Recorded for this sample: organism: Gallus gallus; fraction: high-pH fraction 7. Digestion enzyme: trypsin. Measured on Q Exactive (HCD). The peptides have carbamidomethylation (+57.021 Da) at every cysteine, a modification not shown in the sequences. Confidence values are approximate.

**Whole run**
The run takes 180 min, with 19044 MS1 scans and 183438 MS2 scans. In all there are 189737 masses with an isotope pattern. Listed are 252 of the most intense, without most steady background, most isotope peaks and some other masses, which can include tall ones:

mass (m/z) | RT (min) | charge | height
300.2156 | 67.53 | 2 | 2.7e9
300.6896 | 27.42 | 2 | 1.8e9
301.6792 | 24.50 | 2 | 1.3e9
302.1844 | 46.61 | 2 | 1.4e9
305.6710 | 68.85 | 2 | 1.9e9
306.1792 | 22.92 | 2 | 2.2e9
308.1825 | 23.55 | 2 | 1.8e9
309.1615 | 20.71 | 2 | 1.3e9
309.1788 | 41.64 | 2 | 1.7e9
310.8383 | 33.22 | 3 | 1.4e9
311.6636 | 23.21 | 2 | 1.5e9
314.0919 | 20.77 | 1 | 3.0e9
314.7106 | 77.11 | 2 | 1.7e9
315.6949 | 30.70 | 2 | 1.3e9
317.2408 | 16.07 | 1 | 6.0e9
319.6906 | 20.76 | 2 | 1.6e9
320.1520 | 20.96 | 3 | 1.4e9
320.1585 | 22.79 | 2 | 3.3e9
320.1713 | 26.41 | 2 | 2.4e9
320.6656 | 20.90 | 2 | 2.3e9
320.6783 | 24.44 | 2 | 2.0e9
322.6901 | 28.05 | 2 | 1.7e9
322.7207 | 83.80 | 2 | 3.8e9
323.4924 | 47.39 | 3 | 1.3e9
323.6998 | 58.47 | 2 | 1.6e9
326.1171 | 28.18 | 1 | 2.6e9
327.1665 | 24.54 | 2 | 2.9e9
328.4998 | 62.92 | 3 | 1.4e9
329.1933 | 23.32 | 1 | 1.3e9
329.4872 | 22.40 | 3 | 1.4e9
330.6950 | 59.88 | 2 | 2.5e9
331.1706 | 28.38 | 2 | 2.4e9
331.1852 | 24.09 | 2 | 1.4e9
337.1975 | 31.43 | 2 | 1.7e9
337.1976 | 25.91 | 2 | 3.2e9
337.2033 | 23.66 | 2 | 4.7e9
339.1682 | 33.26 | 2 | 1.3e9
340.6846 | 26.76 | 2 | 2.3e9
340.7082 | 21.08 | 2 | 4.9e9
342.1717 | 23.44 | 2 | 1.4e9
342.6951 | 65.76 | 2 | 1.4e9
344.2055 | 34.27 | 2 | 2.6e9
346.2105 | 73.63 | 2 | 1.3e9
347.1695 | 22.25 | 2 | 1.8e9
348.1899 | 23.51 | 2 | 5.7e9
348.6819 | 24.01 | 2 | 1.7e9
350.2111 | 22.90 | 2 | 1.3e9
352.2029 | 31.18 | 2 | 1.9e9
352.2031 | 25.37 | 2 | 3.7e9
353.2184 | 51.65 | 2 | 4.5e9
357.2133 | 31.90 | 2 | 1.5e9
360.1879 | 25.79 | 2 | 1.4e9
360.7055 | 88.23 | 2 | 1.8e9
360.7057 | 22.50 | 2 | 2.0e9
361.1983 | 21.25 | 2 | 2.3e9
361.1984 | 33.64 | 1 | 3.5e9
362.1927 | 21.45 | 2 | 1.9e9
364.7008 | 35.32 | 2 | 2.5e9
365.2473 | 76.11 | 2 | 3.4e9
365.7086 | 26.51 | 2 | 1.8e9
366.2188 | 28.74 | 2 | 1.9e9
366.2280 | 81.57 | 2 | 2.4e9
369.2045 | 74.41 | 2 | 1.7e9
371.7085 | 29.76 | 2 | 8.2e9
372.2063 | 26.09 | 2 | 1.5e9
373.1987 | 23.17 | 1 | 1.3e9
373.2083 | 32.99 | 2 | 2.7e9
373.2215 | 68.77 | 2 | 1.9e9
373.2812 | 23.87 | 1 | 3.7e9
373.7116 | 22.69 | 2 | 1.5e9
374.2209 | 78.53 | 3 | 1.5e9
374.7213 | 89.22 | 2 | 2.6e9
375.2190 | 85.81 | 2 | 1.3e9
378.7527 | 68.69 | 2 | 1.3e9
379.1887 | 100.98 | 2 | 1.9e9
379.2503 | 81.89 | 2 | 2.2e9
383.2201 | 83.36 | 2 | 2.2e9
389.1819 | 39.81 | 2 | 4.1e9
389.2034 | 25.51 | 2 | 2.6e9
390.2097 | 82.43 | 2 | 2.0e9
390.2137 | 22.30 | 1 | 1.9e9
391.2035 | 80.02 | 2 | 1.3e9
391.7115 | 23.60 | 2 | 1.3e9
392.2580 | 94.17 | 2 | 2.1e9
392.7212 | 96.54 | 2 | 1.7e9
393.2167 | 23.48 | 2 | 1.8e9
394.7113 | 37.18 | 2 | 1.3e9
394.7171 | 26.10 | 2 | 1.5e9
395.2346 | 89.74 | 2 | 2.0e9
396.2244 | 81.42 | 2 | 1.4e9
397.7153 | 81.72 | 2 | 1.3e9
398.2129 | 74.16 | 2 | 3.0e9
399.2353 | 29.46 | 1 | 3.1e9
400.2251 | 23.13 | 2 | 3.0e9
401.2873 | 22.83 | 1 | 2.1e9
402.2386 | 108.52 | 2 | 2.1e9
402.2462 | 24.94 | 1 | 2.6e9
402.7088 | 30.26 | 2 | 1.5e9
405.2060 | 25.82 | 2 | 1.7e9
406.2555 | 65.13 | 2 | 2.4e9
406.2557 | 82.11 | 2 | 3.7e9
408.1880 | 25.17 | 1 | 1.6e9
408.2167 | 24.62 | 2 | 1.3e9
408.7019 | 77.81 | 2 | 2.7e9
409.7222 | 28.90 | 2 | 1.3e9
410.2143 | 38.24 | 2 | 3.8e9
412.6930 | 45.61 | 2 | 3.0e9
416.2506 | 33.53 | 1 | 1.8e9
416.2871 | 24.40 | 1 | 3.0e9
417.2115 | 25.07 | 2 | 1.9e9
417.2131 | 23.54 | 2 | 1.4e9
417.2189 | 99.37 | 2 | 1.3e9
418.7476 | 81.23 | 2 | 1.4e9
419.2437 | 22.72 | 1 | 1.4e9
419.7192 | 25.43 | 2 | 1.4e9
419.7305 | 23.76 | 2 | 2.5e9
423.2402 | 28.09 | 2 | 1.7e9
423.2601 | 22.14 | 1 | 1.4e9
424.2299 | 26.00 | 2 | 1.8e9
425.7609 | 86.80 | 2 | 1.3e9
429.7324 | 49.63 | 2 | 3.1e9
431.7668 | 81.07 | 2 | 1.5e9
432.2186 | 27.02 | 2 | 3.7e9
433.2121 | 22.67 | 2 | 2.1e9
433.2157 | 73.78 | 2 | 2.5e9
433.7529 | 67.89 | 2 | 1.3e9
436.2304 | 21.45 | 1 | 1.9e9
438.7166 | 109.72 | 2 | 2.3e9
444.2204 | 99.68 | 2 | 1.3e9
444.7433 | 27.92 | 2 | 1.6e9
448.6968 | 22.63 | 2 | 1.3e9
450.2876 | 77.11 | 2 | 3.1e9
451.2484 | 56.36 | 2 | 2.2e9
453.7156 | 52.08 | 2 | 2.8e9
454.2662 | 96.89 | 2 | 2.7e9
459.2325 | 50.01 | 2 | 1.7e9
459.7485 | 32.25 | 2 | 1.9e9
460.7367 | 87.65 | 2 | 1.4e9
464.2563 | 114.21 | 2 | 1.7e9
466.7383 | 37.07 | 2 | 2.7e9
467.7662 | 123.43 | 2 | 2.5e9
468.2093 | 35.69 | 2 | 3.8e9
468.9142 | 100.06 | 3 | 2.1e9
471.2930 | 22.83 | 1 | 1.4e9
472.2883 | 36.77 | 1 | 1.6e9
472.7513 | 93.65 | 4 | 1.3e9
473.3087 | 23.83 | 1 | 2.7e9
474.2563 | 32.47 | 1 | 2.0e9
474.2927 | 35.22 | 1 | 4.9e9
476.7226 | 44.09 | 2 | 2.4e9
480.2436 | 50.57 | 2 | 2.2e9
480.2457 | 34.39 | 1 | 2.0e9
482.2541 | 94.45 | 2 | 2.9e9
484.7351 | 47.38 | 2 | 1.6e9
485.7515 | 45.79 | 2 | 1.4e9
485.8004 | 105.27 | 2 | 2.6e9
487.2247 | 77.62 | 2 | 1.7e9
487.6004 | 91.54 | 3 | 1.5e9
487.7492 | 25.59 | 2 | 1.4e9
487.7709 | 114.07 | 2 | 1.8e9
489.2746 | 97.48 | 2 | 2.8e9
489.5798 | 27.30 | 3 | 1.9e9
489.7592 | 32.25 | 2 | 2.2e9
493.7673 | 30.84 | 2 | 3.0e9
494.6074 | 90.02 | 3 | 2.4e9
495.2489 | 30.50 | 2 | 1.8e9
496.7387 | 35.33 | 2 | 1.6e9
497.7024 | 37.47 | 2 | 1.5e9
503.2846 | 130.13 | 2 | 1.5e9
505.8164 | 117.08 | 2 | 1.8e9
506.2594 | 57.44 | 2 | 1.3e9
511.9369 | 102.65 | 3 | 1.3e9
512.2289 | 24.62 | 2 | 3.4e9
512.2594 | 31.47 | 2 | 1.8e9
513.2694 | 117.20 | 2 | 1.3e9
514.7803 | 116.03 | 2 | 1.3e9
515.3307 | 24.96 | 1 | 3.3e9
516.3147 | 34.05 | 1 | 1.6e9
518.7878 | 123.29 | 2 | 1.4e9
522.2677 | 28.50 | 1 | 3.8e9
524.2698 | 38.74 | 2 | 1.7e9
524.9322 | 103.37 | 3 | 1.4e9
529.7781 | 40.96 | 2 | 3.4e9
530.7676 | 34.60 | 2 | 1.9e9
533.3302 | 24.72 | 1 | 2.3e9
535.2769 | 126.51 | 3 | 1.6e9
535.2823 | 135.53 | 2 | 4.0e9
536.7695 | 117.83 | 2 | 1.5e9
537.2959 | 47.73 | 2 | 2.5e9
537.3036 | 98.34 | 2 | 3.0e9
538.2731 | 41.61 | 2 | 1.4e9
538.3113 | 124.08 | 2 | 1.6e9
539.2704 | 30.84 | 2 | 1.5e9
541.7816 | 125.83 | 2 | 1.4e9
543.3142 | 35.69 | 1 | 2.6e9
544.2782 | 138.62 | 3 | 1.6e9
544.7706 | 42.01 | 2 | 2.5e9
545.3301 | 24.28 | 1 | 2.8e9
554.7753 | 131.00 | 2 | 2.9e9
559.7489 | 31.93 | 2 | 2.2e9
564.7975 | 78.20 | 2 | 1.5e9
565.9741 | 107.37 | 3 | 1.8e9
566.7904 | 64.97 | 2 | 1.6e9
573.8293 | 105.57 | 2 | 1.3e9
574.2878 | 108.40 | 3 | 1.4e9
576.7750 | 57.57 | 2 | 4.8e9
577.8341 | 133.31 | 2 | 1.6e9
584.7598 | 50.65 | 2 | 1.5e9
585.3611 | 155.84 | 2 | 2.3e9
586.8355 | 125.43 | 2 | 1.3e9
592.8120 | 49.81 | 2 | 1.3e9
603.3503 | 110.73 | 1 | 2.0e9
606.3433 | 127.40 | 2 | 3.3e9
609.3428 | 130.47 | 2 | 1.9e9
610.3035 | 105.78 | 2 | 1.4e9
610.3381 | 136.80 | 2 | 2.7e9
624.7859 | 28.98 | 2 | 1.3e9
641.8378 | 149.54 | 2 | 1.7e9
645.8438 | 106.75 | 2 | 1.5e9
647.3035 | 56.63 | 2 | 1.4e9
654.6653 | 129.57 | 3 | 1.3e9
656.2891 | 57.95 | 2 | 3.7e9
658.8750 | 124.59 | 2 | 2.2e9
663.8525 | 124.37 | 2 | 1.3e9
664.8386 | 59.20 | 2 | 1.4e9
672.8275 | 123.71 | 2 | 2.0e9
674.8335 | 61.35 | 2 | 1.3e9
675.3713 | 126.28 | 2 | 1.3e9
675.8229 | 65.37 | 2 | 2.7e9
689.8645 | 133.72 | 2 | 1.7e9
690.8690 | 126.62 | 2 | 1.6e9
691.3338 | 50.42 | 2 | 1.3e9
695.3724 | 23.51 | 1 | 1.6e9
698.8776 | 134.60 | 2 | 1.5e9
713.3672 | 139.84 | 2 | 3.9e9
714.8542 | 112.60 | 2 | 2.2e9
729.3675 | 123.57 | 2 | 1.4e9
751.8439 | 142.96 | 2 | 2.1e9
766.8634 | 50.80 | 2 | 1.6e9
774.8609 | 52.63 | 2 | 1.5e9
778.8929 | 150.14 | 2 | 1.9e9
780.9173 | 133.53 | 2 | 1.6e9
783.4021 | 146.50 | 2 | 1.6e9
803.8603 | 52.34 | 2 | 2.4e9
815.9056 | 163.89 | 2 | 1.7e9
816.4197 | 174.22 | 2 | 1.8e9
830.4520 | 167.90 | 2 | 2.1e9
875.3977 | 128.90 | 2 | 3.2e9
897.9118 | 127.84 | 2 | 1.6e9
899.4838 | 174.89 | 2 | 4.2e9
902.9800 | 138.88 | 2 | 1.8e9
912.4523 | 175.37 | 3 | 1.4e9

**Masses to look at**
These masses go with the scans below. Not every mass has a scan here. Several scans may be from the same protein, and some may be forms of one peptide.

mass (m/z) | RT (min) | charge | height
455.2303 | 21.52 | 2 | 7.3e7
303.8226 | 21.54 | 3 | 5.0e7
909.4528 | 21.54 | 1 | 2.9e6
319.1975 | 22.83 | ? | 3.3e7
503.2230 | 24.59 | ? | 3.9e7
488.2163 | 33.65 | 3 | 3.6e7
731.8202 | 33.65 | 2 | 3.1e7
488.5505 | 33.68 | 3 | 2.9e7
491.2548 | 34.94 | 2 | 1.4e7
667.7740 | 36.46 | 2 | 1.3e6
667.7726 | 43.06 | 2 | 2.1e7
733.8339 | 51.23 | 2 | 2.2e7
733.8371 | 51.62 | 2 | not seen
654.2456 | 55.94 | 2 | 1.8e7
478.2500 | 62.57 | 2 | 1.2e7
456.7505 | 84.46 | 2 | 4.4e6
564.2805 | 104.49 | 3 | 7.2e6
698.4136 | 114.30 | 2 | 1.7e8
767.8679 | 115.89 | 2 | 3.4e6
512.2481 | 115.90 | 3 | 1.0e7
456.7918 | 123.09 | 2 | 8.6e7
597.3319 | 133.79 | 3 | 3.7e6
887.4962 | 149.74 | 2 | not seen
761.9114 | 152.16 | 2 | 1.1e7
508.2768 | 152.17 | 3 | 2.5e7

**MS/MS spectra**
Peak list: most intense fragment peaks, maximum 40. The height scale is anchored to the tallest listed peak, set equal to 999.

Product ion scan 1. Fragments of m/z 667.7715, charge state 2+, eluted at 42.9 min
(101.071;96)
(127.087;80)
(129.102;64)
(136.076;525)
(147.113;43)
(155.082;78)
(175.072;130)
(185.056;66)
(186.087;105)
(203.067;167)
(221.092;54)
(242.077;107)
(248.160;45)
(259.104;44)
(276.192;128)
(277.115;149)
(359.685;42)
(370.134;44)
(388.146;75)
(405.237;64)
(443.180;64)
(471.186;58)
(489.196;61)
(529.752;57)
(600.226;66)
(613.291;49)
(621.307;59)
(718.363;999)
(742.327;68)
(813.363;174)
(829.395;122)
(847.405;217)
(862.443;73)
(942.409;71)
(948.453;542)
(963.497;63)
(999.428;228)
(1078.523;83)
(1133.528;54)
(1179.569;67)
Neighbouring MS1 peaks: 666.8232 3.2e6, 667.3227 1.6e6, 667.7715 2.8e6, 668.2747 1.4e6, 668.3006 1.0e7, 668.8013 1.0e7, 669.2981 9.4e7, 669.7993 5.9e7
Best match: GDYGEAEDSYTK
Confidence: 99%
Source protein: Tetratricopeptide repeat protein 1 (TTC1, A0A8V0Y9P6)
Interpreted peaks: 147.11 (y1), 248.16 (y2), 742.33 (y6), 813.36 (y7), 942.41 (y8), 999.43 (y9), 129.10 (y1-H2O), 136.08 (imm(Y))

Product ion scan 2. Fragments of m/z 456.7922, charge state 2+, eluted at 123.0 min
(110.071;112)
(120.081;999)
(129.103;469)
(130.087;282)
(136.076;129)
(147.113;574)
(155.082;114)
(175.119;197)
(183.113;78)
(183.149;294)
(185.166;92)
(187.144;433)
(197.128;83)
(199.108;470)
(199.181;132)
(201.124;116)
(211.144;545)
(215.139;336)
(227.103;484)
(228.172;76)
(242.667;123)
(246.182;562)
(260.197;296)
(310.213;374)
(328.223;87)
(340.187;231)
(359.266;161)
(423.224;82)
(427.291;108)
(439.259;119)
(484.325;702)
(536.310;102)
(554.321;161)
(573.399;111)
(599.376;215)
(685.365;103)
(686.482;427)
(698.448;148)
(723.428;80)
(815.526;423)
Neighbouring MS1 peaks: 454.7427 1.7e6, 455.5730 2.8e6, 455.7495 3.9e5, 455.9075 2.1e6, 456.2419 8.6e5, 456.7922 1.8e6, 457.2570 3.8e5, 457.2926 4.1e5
Best match: PELTLVLK
Confidence: 99%
Source protein: Aminopeptidase (NPEPPS, A0A8V0ZZ05)
Interpreted peaks: 147.11 (y1), 260.20 (y2), 359.27 (y3), 573.40 (y5), 686.48 (y6), 815.53 (y7), 227.10 (b2), 340.19 (b3), 554.32 (b5), 129.10 (y1-H2O), 130.09 (y1-NH3), 423.22 (b4-H2O), 536.31 (b5-H2O), 199.11 (a2), 310.21 (int LTL-H2O), 328.22 (int LTL), 427.29 (int LTLV)

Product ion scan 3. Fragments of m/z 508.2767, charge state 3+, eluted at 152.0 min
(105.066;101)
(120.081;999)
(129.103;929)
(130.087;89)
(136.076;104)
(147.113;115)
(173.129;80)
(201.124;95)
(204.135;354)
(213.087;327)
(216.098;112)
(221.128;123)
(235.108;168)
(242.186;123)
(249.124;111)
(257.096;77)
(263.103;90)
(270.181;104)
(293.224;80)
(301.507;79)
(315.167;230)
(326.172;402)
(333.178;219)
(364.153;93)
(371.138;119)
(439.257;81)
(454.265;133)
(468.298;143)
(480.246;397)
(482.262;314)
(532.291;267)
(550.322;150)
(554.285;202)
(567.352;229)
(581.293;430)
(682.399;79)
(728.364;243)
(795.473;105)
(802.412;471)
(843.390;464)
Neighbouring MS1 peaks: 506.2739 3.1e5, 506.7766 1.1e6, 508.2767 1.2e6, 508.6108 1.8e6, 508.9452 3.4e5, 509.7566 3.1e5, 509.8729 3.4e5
Best match: LKPDLIDFTFEGK
Confidence: 90%
Alternative assignments: LKPDLLDFTFEGK (10%)
The sequence fits with Ile and with Leu.
Source protein: Aminopeptidase (NPEPPS, A0A8V0ZZ05) (or a close relative)
Interpreted peaks (first sequence): 147.11 (y1), 204.14 (y2), 333.18 (y3), 480.25 (y4), 581.29 (y5), 728.36 (y6), 843.39 (y7), 242.19 (b2), 454.27 (b4), 567.35 (b5), 129.10 (y1-H2O), 130.09 (y1-NH3), 315.17 (y3-H2O), 550.32 (b5-NH3), 213.09 (int PD), 221.13 (int FT-CO), 235.11 (int DF-CO), 249.12 (int FT), 263.10 (int DF), 326.17 (int PDL), 364.15 (int DFT), 439.26 (int PDLI), 554.29 (int PDLID), 120.08 (imm(F))

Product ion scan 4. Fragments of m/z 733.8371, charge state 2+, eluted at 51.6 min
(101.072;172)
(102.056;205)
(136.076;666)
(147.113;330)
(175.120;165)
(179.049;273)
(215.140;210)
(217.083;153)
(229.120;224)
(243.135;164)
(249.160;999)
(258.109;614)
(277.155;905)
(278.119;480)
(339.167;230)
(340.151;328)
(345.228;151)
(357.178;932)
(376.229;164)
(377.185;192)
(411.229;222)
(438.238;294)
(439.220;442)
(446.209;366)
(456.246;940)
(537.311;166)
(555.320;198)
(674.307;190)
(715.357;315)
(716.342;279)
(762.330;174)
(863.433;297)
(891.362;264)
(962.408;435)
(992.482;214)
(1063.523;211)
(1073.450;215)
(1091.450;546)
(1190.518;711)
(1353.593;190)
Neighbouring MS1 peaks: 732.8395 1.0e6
Best match: IYVEAEQQEDDK
Confidence: 99%
Source protein: Aminopeptidase (NPEPPS, A0A8V0ZZ05)
Interpreted peaks: 147.11 (y1), 762.33 (y6), 891.36 (y7), 962.41 (y8), 1091.45 (y9), 1190.52 (y10), 1353.59 (y11), 277.16 (b2), 376.23 (b3), 1073.45 (y9-H2O), 249.16 (a2), 101.07 (imm(Q)), 102.06 (imm(E)), 136.08 (imm(Y))

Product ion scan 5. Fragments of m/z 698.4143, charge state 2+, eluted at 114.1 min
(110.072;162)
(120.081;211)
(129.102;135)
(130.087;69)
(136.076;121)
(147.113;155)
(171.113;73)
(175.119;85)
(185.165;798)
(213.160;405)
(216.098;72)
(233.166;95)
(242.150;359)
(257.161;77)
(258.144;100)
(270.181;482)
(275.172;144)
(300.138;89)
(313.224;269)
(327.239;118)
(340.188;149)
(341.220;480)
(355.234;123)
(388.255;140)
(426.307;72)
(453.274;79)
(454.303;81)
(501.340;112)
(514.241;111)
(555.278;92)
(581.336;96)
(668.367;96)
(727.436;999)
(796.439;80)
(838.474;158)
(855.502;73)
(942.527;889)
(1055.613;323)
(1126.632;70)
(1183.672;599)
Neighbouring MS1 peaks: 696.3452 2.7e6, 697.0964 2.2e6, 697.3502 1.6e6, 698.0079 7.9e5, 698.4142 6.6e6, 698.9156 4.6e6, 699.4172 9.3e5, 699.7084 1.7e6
Best match: VLGAISQPELIQK
Confidence: 99%
Source protein: Aminopeptidase (NPEPPS, A0A8V0ZZ05)
Interpreted peaks: 147.11 (y1), 275.17 (y2), 388.26 (y3), 501.34 (y4), 727.44 (y6), 855.50 (y7), 942.53 (y8), 1055.61 (y9), 1183.67 (y11), 213.16 (b2), 270.18 (b3), 341.22 (b4), 454.30 (b5), 129.10 (y1-H2O), 130.09 (y1-NH3), 257.16 (y2-H2O), 258.14 (y2-NH3), 838.47 (y7-NH3), 185.17 (a2), 313.22 (a4), 426.31 (a5), 171.11 (int LG), 216.10 (int SQ), 242.15 (int IQ), 340.19 (int PEL), 355.23 (int LIQ), 453.27 (int PELI)

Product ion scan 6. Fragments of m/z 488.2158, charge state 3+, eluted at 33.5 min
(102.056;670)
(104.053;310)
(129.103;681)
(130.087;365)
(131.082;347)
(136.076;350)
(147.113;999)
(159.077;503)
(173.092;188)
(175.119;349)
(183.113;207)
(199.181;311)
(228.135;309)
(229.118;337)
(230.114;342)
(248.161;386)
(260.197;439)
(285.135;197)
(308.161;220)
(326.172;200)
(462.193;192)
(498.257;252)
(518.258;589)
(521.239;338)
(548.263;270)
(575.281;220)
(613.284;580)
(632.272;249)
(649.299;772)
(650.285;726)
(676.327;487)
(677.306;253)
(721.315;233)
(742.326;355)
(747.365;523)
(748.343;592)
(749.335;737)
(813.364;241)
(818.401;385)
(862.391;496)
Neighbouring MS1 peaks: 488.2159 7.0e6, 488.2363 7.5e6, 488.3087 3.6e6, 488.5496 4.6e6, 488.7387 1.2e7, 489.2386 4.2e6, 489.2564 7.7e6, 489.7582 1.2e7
Relative to scan 1, the neutral mass is about 128.10 Da heavier. Recurring here: that scan's y1, y2, y6 and y7.
Best match: KGDYGEAEDSYTK
Confidence: 99%
Source protein: Tetratricopeptide repeat protein 1 (TTC1, A0A8V0Y9P6)
Interpreted peaks: 147.11 (y1), 248.16 (y2), 498.26 (y4), 613.28 (y5), 742.33 (y6), 813.36 (y7), 521.24 (b5), 650.29 (b6), 721.32 (b7), 129.10 (y1-H2O), 130.09 (y1-NH3), 632.27 (b6-H2O), 102.06 (imm(E)), 136.08 (imm(Y))

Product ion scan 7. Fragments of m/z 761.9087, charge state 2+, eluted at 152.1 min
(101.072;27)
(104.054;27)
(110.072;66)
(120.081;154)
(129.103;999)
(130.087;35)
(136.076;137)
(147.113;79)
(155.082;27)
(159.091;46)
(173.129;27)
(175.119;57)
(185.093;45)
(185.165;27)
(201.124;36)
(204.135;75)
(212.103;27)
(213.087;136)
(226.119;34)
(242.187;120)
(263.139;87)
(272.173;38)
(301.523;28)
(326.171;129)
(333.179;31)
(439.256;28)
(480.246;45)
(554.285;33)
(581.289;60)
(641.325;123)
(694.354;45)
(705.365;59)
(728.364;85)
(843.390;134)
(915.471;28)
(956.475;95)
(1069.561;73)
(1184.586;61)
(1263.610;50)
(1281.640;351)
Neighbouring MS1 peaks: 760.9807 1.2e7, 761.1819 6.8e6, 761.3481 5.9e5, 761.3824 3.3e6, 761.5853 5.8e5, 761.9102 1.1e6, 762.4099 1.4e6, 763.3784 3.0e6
The same neutral mass as scan 3, in a different charge state and at about the same time. Recurring here: scan 3's b2, y1, y2, y3, y4, y5, y6 and y7.
Best match: LKPDLIDFTFEGK
Confidence: 90%
Alternative assignments: LKPDLLDFTFEGK (10%)
The sequence fits with Ile and with Leu.
Source protein: Aminopeptidase (NPEPPS, A0A8V0ZZ05) (or a close relative)
Interpreted peaks (first sequence): 147.11 (y1), 204.14 (y2), 333.18 (y3), 480.25 (y4), 581.29 (y5), 728.36 (y6), 843.39 (y7), 956.48 (y8), 1069.56 (y9), 1184.59 (y10), 1281.64 (y11), 641.33 (y11++), 705.37 (y12++), 242.19 (b2), 129.10 (y1-H2O), 130.09 (y1-NH3), 185.09 (int PD-CO), 213.09 (int PD), 326.17 (int PDL), 439.26 (int PDLI), 554.29 (int PDLID), 120.08 (imm(F))

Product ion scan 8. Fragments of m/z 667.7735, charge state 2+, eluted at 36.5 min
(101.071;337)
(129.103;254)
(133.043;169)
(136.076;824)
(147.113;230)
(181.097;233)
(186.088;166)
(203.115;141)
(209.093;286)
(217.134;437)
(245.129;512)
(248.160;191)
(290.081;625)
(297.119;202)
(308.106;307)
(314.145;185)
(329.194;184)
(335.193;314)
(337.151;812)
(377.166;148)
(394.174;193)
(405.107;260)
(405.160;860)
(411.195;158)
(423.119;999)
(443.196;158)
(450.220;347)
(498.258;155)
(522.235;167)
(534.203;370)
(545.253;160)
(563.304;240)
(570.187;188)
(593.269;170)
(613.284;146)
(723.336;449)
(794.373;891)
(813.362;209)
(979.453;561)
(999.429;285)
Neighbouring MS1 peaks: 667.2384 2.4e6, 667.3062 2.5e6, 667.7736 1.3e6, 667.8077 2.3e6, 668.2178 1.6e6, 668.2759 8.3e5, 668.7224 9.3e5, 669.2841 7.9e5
Same precursor as scan 1, but 6 min earlier. The peaks in common include that scan's y1, y2, y7 and y9.
Best match: GDYGEAEDSYTK
Confidence: 99%
Source protein: Tetratricopeptide repeat protein 1 (TTC1, A0A8V0Y9P6)
Interpreted peaks: 147.11 (y1), 248.16 (y2), 498.26 (y4), 613.28 (y5), 813.36 (y7), 999.43 (y9), 129.10 (y1-H2O), 136.08 (imm(Y))

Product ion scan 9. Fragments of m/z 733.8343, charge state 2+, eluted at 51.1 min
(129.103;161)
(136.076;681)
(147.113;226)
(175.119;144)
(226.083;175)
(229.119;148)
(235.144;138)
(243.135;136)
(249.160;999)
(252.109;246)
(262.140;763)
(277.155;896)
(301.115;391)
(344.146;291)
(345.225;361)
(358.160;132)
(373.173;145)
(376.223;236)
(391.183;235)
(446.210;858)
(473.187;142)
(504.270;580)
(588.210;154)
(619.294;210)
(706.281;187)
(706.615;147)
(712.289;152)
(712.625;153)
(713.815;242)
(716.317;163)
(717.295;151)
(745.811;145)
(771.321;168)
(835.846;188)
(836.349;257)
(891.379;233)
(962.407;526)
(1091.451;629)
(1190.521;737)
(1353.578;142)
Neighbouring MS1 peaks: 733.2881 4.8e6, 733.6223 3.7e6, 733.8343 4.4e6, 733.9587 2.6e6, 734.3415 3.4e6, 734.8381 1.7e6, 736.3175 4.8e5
The same precursor as scan 4. The peaks in common include that scan's b2, b3, y1, y7, y8, y9, y10 and y11.
Best match: IYVEAEQQEDDK
Confidence: 95%
Source protein: Aminopeptidase (NPEPPS, A0A8V0ZZ05)
Interpreted peaks: 147.11 (y1), 262.14 (y2), 891.38 (y7), 962.41 (y8), 1091.45 (y9), 1190.52 (y10), 1353.58 (y11), 277.16 (b2), 376.22 (b3), 129.10 (y1-H2O), 249.16 (a2), 229.12 (int VE), 136.08 (imm(Y))

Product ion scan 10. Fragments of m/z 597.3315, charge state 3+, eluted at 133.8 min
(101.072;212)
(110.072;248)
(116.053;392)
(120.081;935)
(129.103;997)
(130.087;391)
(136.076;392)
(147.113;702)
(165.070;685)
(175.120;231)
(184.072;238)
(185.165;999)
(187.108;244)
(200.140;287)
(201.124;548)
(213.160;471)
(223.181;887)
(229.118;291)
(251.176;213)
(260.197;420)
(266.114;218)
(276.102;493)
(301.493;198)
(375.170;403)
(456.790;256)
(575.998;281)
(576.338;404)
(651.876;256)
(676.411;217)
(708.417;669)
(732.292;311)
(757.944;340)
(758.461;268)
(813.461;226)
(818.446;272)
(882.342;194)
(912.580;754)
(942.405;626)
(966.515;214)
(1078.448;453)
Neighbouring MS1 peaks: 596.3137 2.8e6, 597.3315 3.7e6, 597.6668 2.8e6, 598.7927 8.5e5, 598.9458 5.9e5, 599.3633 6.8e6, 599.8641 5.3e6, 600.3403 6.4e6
Best match: M(ox)QVLM(ox)DKPELTLVLK
Confidence: 90%
Source protein: Aminopeptidase (NPEPPS, A0A8V0ZZ05)
Interpreted peaks: 147.11 (y1), 260.20 (y2), 912.58 (y8), 456.79 (y8++), 651.88 (y11++), 708.42 (y12++), 757.94 (y13++), 276.10 (b2), 375.17 (b3), 129.10 (y1-H2O), 130.09 (y1-NH3), 676.41 (y12-CH4SO++), 813.46 (y14-NH3++), 576.00 (parent-CH4SO+++), 101.07 (imm(Q)), 576.34 (parent-CH4SO+++ iso1)

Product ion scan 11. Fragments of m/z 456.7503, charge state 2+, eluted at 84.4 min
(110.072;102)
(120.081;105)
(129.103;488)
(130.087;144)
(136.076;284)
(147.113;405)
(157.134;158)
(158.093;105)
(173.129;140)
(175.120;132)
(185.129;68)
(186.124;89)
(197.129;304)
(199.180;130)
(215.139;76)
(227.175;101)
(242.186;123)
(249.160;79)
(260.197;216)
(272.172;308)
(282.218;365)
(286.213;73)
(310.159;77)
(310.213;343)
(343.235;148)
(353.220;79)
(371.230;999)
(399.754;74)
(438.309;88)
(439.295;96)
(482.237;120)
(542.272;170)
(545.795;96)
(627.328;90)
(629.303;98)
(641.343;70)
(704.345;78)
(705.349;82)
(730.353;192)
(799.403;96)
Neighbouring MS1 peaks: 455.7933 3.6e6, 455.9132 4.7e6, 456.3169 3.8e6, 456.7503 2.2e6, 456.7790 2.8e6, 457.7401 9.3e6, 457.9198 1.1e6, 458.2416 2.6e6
Best match: LGTVGFYR
Confidence: 90%
Source protein: Aminopeptidase (NPEPPS, A0A8V0ZZ05)
Interpreted peaks: 175.12 (y1), 542.27 (y4), 641.34 (y5), 799.40 (y7), 371.23 (b4), 158.09 (y1-NH3), 353.22 (b4-H2O), 343.24 (a4), 120.08 (imm(F)), 136.08 (imm(Y))

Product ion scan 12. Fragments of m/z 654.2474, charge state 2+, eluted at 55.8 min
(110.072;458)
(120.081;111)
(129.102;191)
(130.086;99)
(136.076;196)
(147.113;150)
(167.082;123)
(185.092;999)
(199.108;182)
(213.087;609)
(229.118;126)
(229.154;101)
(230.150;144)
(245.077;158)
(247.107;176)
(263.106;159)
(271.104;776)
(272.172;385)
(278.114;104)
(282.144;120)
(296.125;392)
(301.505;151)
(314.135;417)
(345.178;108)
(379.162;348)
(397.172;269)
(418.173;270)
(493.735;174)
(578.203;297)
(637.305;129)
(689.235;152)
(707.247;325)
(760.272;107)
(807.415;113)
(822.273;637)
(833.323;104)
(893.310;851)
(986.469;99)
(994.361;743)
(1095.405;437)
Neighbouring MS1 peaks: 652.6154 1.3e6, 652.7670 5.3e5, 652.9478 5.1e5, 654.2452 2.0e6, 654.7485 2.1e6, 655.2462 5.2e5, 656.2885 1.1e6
Best match: DPTTADECFHD
Confidence: 99%
Source protein: Tetratricopeptide repeat protein 1 (TTC1, A0A8V0Y9P6)
Interpreted peaks: 271.10 (y2), 418.17 (y3), 578.20 (y4), 707.25 (y5), 822.27 (y6), 893.31 (y7), 994.36 (y8), 1095.41 (y9), 213.09 (b2), 314.14 (b3), 689.24 (y5-H2O), 296.13 (b3-H2O), 397.17 (b4-H2O), 185.09 (a2), 199.11 (int PT), 245.08 (int DE), 110.07 (imm(H)), 120.08 (imm(F))

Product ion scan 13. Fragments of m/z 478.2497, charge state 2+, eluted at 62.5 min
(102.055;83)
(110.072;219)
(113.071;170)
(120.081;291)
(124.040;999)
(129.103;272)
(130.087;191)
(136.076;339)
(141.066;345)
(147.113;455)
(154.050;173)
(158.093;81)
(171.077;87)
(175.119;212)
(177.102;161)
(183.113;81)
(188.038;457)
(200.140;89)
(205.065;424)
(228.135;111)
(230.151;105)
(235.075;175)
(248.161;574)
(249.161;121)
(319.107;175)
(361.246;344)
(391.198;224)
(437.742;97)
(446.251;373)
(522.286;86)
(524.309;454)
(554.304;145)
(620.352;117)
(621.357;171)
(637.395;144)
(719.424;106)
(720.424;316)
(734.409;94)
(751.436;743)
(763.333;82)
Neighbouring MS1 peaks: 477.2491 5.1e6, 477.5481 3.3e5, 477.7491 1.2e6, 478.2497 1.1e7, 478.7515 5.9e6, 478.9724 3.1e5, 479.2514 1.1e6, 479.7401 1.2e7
Best match: GM(ox)NLYLTK
Confidence: 99%
Source protein: Aminopeptidase (NPEPPS, A0A8V0ZZ05)
Interpreted peaks: 147.11 (y1), 248.16 (y2), 361.25 (y3), 524.31 (y4), 637.40 (y5), 751.44 (y6), 205.07 (b2), 319.11 (b3), 129.10 (y1-H2O), 130.09 (y1-NH3), 230.15 (y2-H2O), 734.41 (y6-NH3), 141.07 (b2-CH4SO), 446.25 (parent-CH4SO++), 200.14 (int NL-CO), 228.14 (int NL), 391.20 (int NLY), 136.08 (imm(Y))

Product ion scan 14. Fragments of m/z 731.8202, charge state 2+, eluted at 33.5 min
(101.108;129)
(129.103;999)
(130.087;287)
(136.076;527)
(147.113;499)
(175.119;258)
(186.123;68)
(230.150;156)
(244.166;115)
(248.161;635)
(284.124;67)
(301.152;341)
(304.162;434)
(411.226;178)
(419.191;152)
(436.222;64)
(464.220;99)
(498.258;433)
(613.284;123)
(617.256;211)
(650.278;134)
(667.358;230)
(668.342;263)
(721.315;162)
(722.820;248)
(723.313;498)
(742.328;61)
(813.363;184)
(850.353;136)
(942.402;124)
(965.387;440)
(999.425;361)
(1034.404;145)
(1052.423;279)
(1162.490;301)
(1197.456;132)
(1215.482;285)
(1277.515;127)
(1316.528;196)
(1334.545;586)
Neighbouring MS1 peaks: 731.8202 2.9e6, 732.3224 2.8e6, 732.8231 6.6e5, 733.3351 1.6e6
Same neutral mass as scan 6, in a different charge state and at about the same time. Recurring here: that scan's b6, b7, y1, y2, y4, y5, y6 and y7.
Best match: KGDYGEAEDSYTK
Confidence: 99%
Source protein: Tetratricopeptide repeat protein 1 (TTC1, A0A8V0Y9P6)
Interpreted peaks: 147.11 (y1), 248.16 (y2), 411.23 (y3), 498.26 (y4), 613.28 (y5), 742.33 (y6), 813.36 (y7), 942.40 (y8), 999.43 (y9), 1162.49 (y10), 1277.52 (y11), 1334.55 (y12), 186.12 (b2), 301.15 (b3), 464.22 (b4), 650.28 (b6), 721.32 (b7), 850.35 (b8), 965.39 (b9), 1052.42 (b10), 1215.48 (b11), 1316.53 (b12), 129.10 (y1-H2O), 130.09 (y1-NH3), 230.15 (y2-H2O), 284.12 (b3-NH3), 1034.40 (b10-H2O), 1197.46 (b11-H2O), 101.11 (a1), 436.22 (a4), 722.82 (parent-H2O++), 723.31 (parent-NH3++), 136.08 (imm(Y))

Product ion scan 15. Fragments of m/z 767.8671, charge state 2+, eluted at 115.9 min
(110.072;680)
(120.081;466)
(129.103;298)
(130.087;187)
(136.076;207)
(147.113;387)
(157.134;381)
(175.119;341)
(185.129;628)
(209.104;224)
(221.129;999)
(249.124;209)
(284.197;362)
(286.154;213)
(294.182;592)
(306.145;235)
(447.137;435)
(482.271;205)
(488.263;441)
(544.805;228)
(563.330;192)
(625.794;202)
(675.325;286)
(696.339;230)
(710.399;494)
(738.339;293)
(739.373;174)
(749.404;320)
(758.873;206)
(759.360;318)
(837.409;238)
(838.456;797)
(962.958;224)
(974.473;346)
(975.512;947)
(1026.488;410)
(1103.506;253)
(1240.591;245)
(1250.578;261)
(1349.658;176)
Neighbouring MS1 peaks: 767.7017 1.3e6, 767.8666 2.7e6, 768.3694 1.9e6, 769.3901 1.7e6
Best match: DSEDIHQFFLQR
Confidence: 99%
Source protein: Aminopeptidase (NPEPPS, A0A8V0ZZ05)
Interpreted peaks: 175.12 (y1), 563.33 (y4), 710.40 (y5), 838.46 (y6), 975.51 (y7), 488.26 (y7++), 544.81 (y8++), 447.14 (b4), 286.15 (y2-NH3), 759.36 (parent-NH3++), 110.07 (imm(H)), 120.08 (imm(F))

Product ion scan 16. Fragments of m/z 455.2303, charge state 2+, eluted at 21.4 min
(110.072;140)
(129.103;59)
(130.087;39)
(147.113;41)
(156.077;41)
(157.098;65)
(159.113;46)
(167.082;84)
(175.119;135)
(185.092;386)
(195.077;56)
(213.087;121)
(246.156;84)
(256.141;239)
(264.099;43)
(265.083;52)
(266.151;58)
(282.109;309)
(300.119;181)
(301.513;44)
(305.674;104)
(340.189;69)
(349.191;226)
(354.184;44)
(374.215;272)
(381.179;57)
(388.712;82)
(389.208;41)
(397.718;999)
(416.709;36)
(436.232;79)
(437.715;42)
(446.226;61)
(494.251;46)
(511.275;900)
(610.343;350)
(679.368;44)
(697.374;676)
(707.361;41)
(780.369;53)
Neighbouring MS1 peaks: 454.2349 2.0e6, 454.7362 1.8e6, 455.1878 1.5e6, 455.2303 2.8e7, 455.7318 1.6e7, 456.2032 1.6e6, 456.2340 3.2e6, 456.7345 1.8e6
Best match: DPSVHQAR
Confidence: 99%
Source protein: Tetratricopeptide repeat protein 1 (TTC1, A0A8V0Y9P6)
Interpreted peaks: 175.12 (y1), 246.16 (y2), 374.22 (y3), 511.28 (y4), 256.14 (y4++), 610.34 (y5), 305.67 (y5++), 697.37 (y6), 349.19 (y6++), 397.72 (y7++), 213.09 (b2), 300.12 (b3), 494.25 (y4-NH3), 679.37 (y6-H2O), 340.19 (y6-H2O++), 388.71 (y7-H2O++), 389.21 (y7-NH3++), 195.08 (b2-H2O), 282.11 (b3-H2O), 381.18 (b4-H2O), 185.09 (a2), 446.23 (parent-H2O++), 436.23 (int VHQA), 110.07 (imm(H))

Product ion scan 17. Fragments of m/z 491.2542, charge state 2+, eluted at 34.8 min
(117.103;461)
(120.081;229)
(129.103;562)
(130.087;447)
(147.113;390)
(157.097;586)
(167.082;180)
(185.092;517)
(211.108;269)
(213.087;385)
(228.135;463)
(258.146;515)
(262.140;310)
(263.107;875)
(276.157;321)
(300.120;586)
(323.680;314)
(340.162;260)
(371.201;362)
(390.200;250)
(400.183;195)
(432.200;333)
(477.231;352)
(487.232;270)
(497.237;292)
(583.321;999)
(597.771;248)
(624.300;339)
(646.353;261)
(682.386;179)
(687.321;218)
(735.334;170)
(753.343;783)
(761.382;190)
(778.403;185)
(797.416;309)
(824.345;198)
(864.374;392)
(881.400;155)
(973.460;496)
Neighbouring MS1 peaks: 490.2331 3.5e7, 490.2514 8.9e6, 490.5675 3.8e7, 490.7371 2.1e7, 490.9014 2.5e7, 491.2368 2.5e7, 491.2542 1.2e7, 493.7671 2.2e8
Best match: SPDVPQNPK
Confidence: 99%
Source protein: NUFIP1, FMR1 interacting protein 1 (NUFIP1, A0A8V0XJE8)
Interpreted peaks: 147.11 (y1), 583.32 (y5), 682.39 (y6), 797.42 (y7), 185.09 (b2), 300.12 (b3), 624.30 (b6), 129.10 (y1-H2O), 130.09 (y1-NH3), 167.08 (b2-H2O), 157.10 (a2), 340.16 (int PQN)

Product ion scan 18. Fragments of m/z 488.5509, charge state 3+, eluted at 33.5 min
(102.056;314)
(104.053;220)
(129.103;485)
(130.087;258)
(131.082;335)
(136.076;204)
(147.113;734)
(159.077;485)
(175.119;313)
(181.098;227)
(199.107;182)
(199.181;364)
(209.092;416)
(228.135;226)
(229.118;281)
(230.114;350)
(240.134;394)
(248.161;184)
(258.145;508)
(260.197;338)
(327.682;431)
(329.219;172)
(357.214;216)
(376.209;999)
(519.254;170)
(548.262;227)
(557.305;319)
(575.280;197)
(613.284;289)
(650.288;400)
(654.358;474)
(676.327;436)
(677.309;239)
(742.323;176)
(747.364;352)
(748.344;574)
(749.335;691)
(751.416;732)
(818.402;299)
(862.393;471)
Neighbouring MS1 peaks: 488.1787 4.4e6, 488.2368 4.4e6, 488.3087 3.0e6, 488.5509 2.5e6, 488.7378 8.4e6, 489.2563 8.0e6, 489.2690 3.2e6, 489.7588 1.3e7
Best match: KGDYGEAEDSYTK via the M+1 peak
Confidence: 90%
Source protein: Tetratricopeptide repeat protein 1 (TTC1, A0A8V0Y9P6)
Interpreted peaks: 147.11 (y1), 248.16 (y2), 613.28 (y5), 742.32 (y6), 129.10 (y1-H2O), 130.09 (y1-NH3), 102.06 (imm(E)), 136.08 (imm(Y))

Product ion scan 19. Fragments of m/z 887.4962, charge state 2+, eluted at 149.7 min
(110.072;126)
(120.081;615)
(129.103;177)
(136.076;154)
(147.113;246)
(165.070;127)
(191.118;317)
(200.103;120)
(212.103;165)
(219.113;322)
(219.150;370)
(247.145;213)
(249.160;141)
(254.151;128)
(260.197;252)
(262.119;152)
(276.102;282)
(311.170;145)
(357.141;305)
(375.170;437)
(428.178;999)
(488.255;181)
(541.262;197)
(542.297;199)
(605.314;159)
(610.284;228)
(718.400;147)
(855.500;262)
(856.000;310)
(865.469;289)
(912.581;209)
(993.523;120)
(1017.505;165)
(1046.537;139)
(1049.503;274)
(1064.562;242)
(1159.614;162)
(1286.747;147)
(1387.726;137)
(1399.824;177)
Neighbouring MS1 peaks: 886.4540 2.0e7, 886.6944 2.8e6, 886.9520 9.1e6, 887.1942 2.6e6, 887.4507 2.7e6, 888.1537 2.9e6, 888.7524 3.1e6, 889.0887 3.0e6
Against scan 10, this peptide measures about 15.99 Da lighter. Recurring here: scan 10's b2, b3, y1, y2 and y8.
Best match: M(ox)QVLMDKPELTLVLK
Confidence: 90%
Source protein: Aminopeptidase (NPEPPS, A0A8V0ZZ05)
Interpreted peaks: 147.11 (y1), 260.20 (y2), 912.58 (y8), 1286.75 (y11), 1399.82 (y12), 276.10 (b2), 375.17 (b3), 488.26 (b4), 129.10 (y1-H2O), 212.10 (b2-CH4SO), 311.17 (b3-CH4SO), 855.50 (parent-CH4SO++), 856.00 (parent-CH4SO++ iso1)

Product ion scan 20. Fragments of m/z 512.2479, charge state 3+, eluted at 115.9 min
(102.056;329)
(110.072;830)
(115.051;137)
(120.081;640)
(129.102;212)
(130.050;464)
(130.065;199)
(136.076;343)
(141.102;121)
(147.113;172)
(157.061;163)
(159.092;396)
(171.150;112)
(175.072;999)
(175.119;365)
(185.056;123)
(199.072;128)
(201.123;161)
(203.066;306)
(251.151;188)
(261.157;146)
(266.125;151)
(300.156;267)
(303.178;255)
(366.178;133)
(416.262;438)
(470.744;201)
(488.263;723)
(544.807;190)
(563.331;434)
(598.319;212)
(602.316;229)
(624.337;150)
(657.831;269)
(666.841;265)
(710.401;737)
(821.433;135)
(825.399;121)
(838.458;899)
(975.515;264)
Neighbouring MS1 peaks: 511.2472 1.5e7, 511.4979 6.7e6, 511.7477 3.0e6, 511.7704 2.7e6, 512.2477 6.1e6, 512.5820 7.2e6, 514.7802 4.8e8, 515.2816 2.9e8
The same neutral mass as scan 15, at another charge and at about the same time. Shared peaks include that scan's y1, y4, y5, y6, y7, y7++ and y8++.
Best match: DSEDIHQFFLQR
Confidence: 99%
Source protein: Aminopeptidase (NPEPPS, A0A8V0ZZ05)
Interpreted peaks: 175.12 (y1), 303.18 (y2), 416.26 (y3), 563.33 (y4), 710.40 (y5), 838.46 (y6), 975.52 (y7), 488.26 (y7++), 544.81 (y8++), 602.32 (y9++), 666.84 (y10++), 203.07 (b2), 821.43 (y6-NH3), 657.83 (y10-H2O++), 185.06 (b2-H2O), 175.07 (a2), 251.15 (int IH), 266.13 (int HQ), 366.18 (int DIH), 102.06 (imm(E)), 110.07 (imm(H)), 120.08 (imm(F))

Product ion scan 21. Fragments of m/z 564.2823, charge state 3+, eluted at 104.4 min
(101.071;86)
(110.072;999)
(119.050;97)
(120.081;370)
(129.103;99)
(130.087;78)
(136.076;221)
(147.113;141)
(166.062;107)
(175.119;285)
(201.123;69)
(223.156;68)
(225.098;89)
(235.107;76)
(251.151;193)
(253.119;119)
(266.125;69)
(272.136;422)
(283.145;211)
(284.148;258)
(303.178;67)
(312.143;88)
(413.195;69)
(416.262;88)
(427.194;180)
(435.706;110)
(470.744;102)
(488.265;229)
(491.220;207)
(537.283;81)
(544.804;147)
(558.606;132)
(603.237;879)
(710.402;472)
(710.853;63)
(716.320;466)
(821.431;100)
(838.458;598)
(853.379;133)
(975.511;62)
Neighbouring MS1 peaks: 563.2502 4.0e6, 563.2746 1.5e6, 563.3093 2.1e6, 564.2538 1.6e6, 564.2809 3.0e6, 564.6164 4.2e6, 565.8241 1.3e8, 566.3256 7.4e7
Against scan 20, the neutral mass is about 156.10 Da heavier. Recurring here: scan 20's y1, y2, y3, y5, y6, y7, y7++ and y8++.
Best match: RDSEDIHQFFLQR
Confidence: 99%
Source protein: Aminopeptidase (NPEPPS, A0A8V0ZZ05)
Interpreted peaks: 175.12 (y1), 303.18 (y2), 416.26 (y3), 710.40 (y5), 838.46 (y6), 975.51 (y7), 488.27 (y7++), 544.80 (y8++), 272.14 (b2), 603.24 (b5), 716.32 (b6), 853.38 (b7), 427.19 (b7++), 491.22 (b8++), 821.43 (y6-NH3), 558.61 (parent-NH3+++), 223.16 (int IH-CO), 251.15 (int IH), 266.13 (int HQ), 413.20 (int HQF), 101.07 (imm(Q)), 110.07 (imm(H)), 120.08 (imm(F))

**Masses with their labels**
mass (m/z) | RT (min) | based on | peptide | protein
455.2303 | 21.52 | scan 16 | DPSVHQAR | TTC1
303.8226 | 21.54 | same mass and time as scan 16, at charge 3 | DPSVHQAR | TTC1
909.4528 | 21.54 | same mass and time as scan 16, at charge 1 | DPSVHQAR | TTC1
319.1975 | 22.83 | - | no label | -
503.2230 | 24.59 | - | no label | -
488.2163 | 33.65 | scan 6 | KGDYGEAEDSYTK | TTC1
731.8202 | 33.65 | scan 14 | KGDYGEAEDSYTK | TTC1
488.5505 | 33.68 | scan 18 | KGDYGEAEDSYTK via the M+1 peak | TTC1
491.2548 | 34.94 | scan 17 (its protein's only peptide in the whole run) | SPDVPQNPK | NUFIP1 (rests on one peptide)
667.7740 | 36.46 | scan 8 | GDYGEAEDSYTK | TTC1
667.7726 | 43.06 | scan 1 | GDYGEAEDSYTK | TTC1
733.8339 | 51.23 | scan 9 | IYVEAEQQEDDK | NPEPPS
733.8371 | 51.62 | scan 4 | IYVEAEQQEDDK | NPEPPS
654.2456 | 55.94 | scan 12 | DPTTADECFHD | TTC1
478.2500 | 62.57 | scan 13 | GM(ox)NLYLTK | NPEPPS
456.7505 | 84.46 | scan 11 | LGTVGFYR | NPEPPS
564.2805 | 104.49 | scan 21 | RDSEDIHQFFLQR | NPEPPS
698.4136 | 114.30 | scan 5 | VLGAISQPELIQK | NPEPPS
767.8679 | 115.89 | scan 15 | DSEDIHQFFLQR | NPEPPS
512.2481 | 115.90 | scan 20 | DSEDIHQFFLQR | NPEPPS
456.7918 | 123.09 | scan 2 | PELTLVLK | NPEPPS
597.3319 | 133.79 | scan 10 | M(ox)QVLM(ox)DKPELTLVLK | NPEPPS
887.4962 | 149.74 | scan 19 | M(ox)QVLMDKPELTLVLK | NPEPPS
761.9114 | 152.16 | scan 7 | LKPDLIDFTFEGK | NPEPPS (or a close relative)
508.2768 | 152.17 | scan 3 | LKPDLIDFTFEGK | NPEPPS (or a close relative)

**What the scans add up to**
- Scans 1, 6, 8, 12, 14, 16 and 18: 4 peptides of Tetratricopeptide repeat protein 1 (TTC1, A0A8V0Y9P6). These scans cover residues 112-122, 190-202 and 280-287 of its 353 residues.
- Scans 2, 3, 4, 5, 7, 9, 10, 11, 13, 15, 19, 20 and 21: 9 peptides of Aminopeptidase (NPEPPS, A0A8V0ZZ05). These scans cover residues 23-35, 416-423, 462-473, 513-527, 539-546, 738-750 and 856-868 of its 951 residues. 1 of the peptides could also come from a close relative.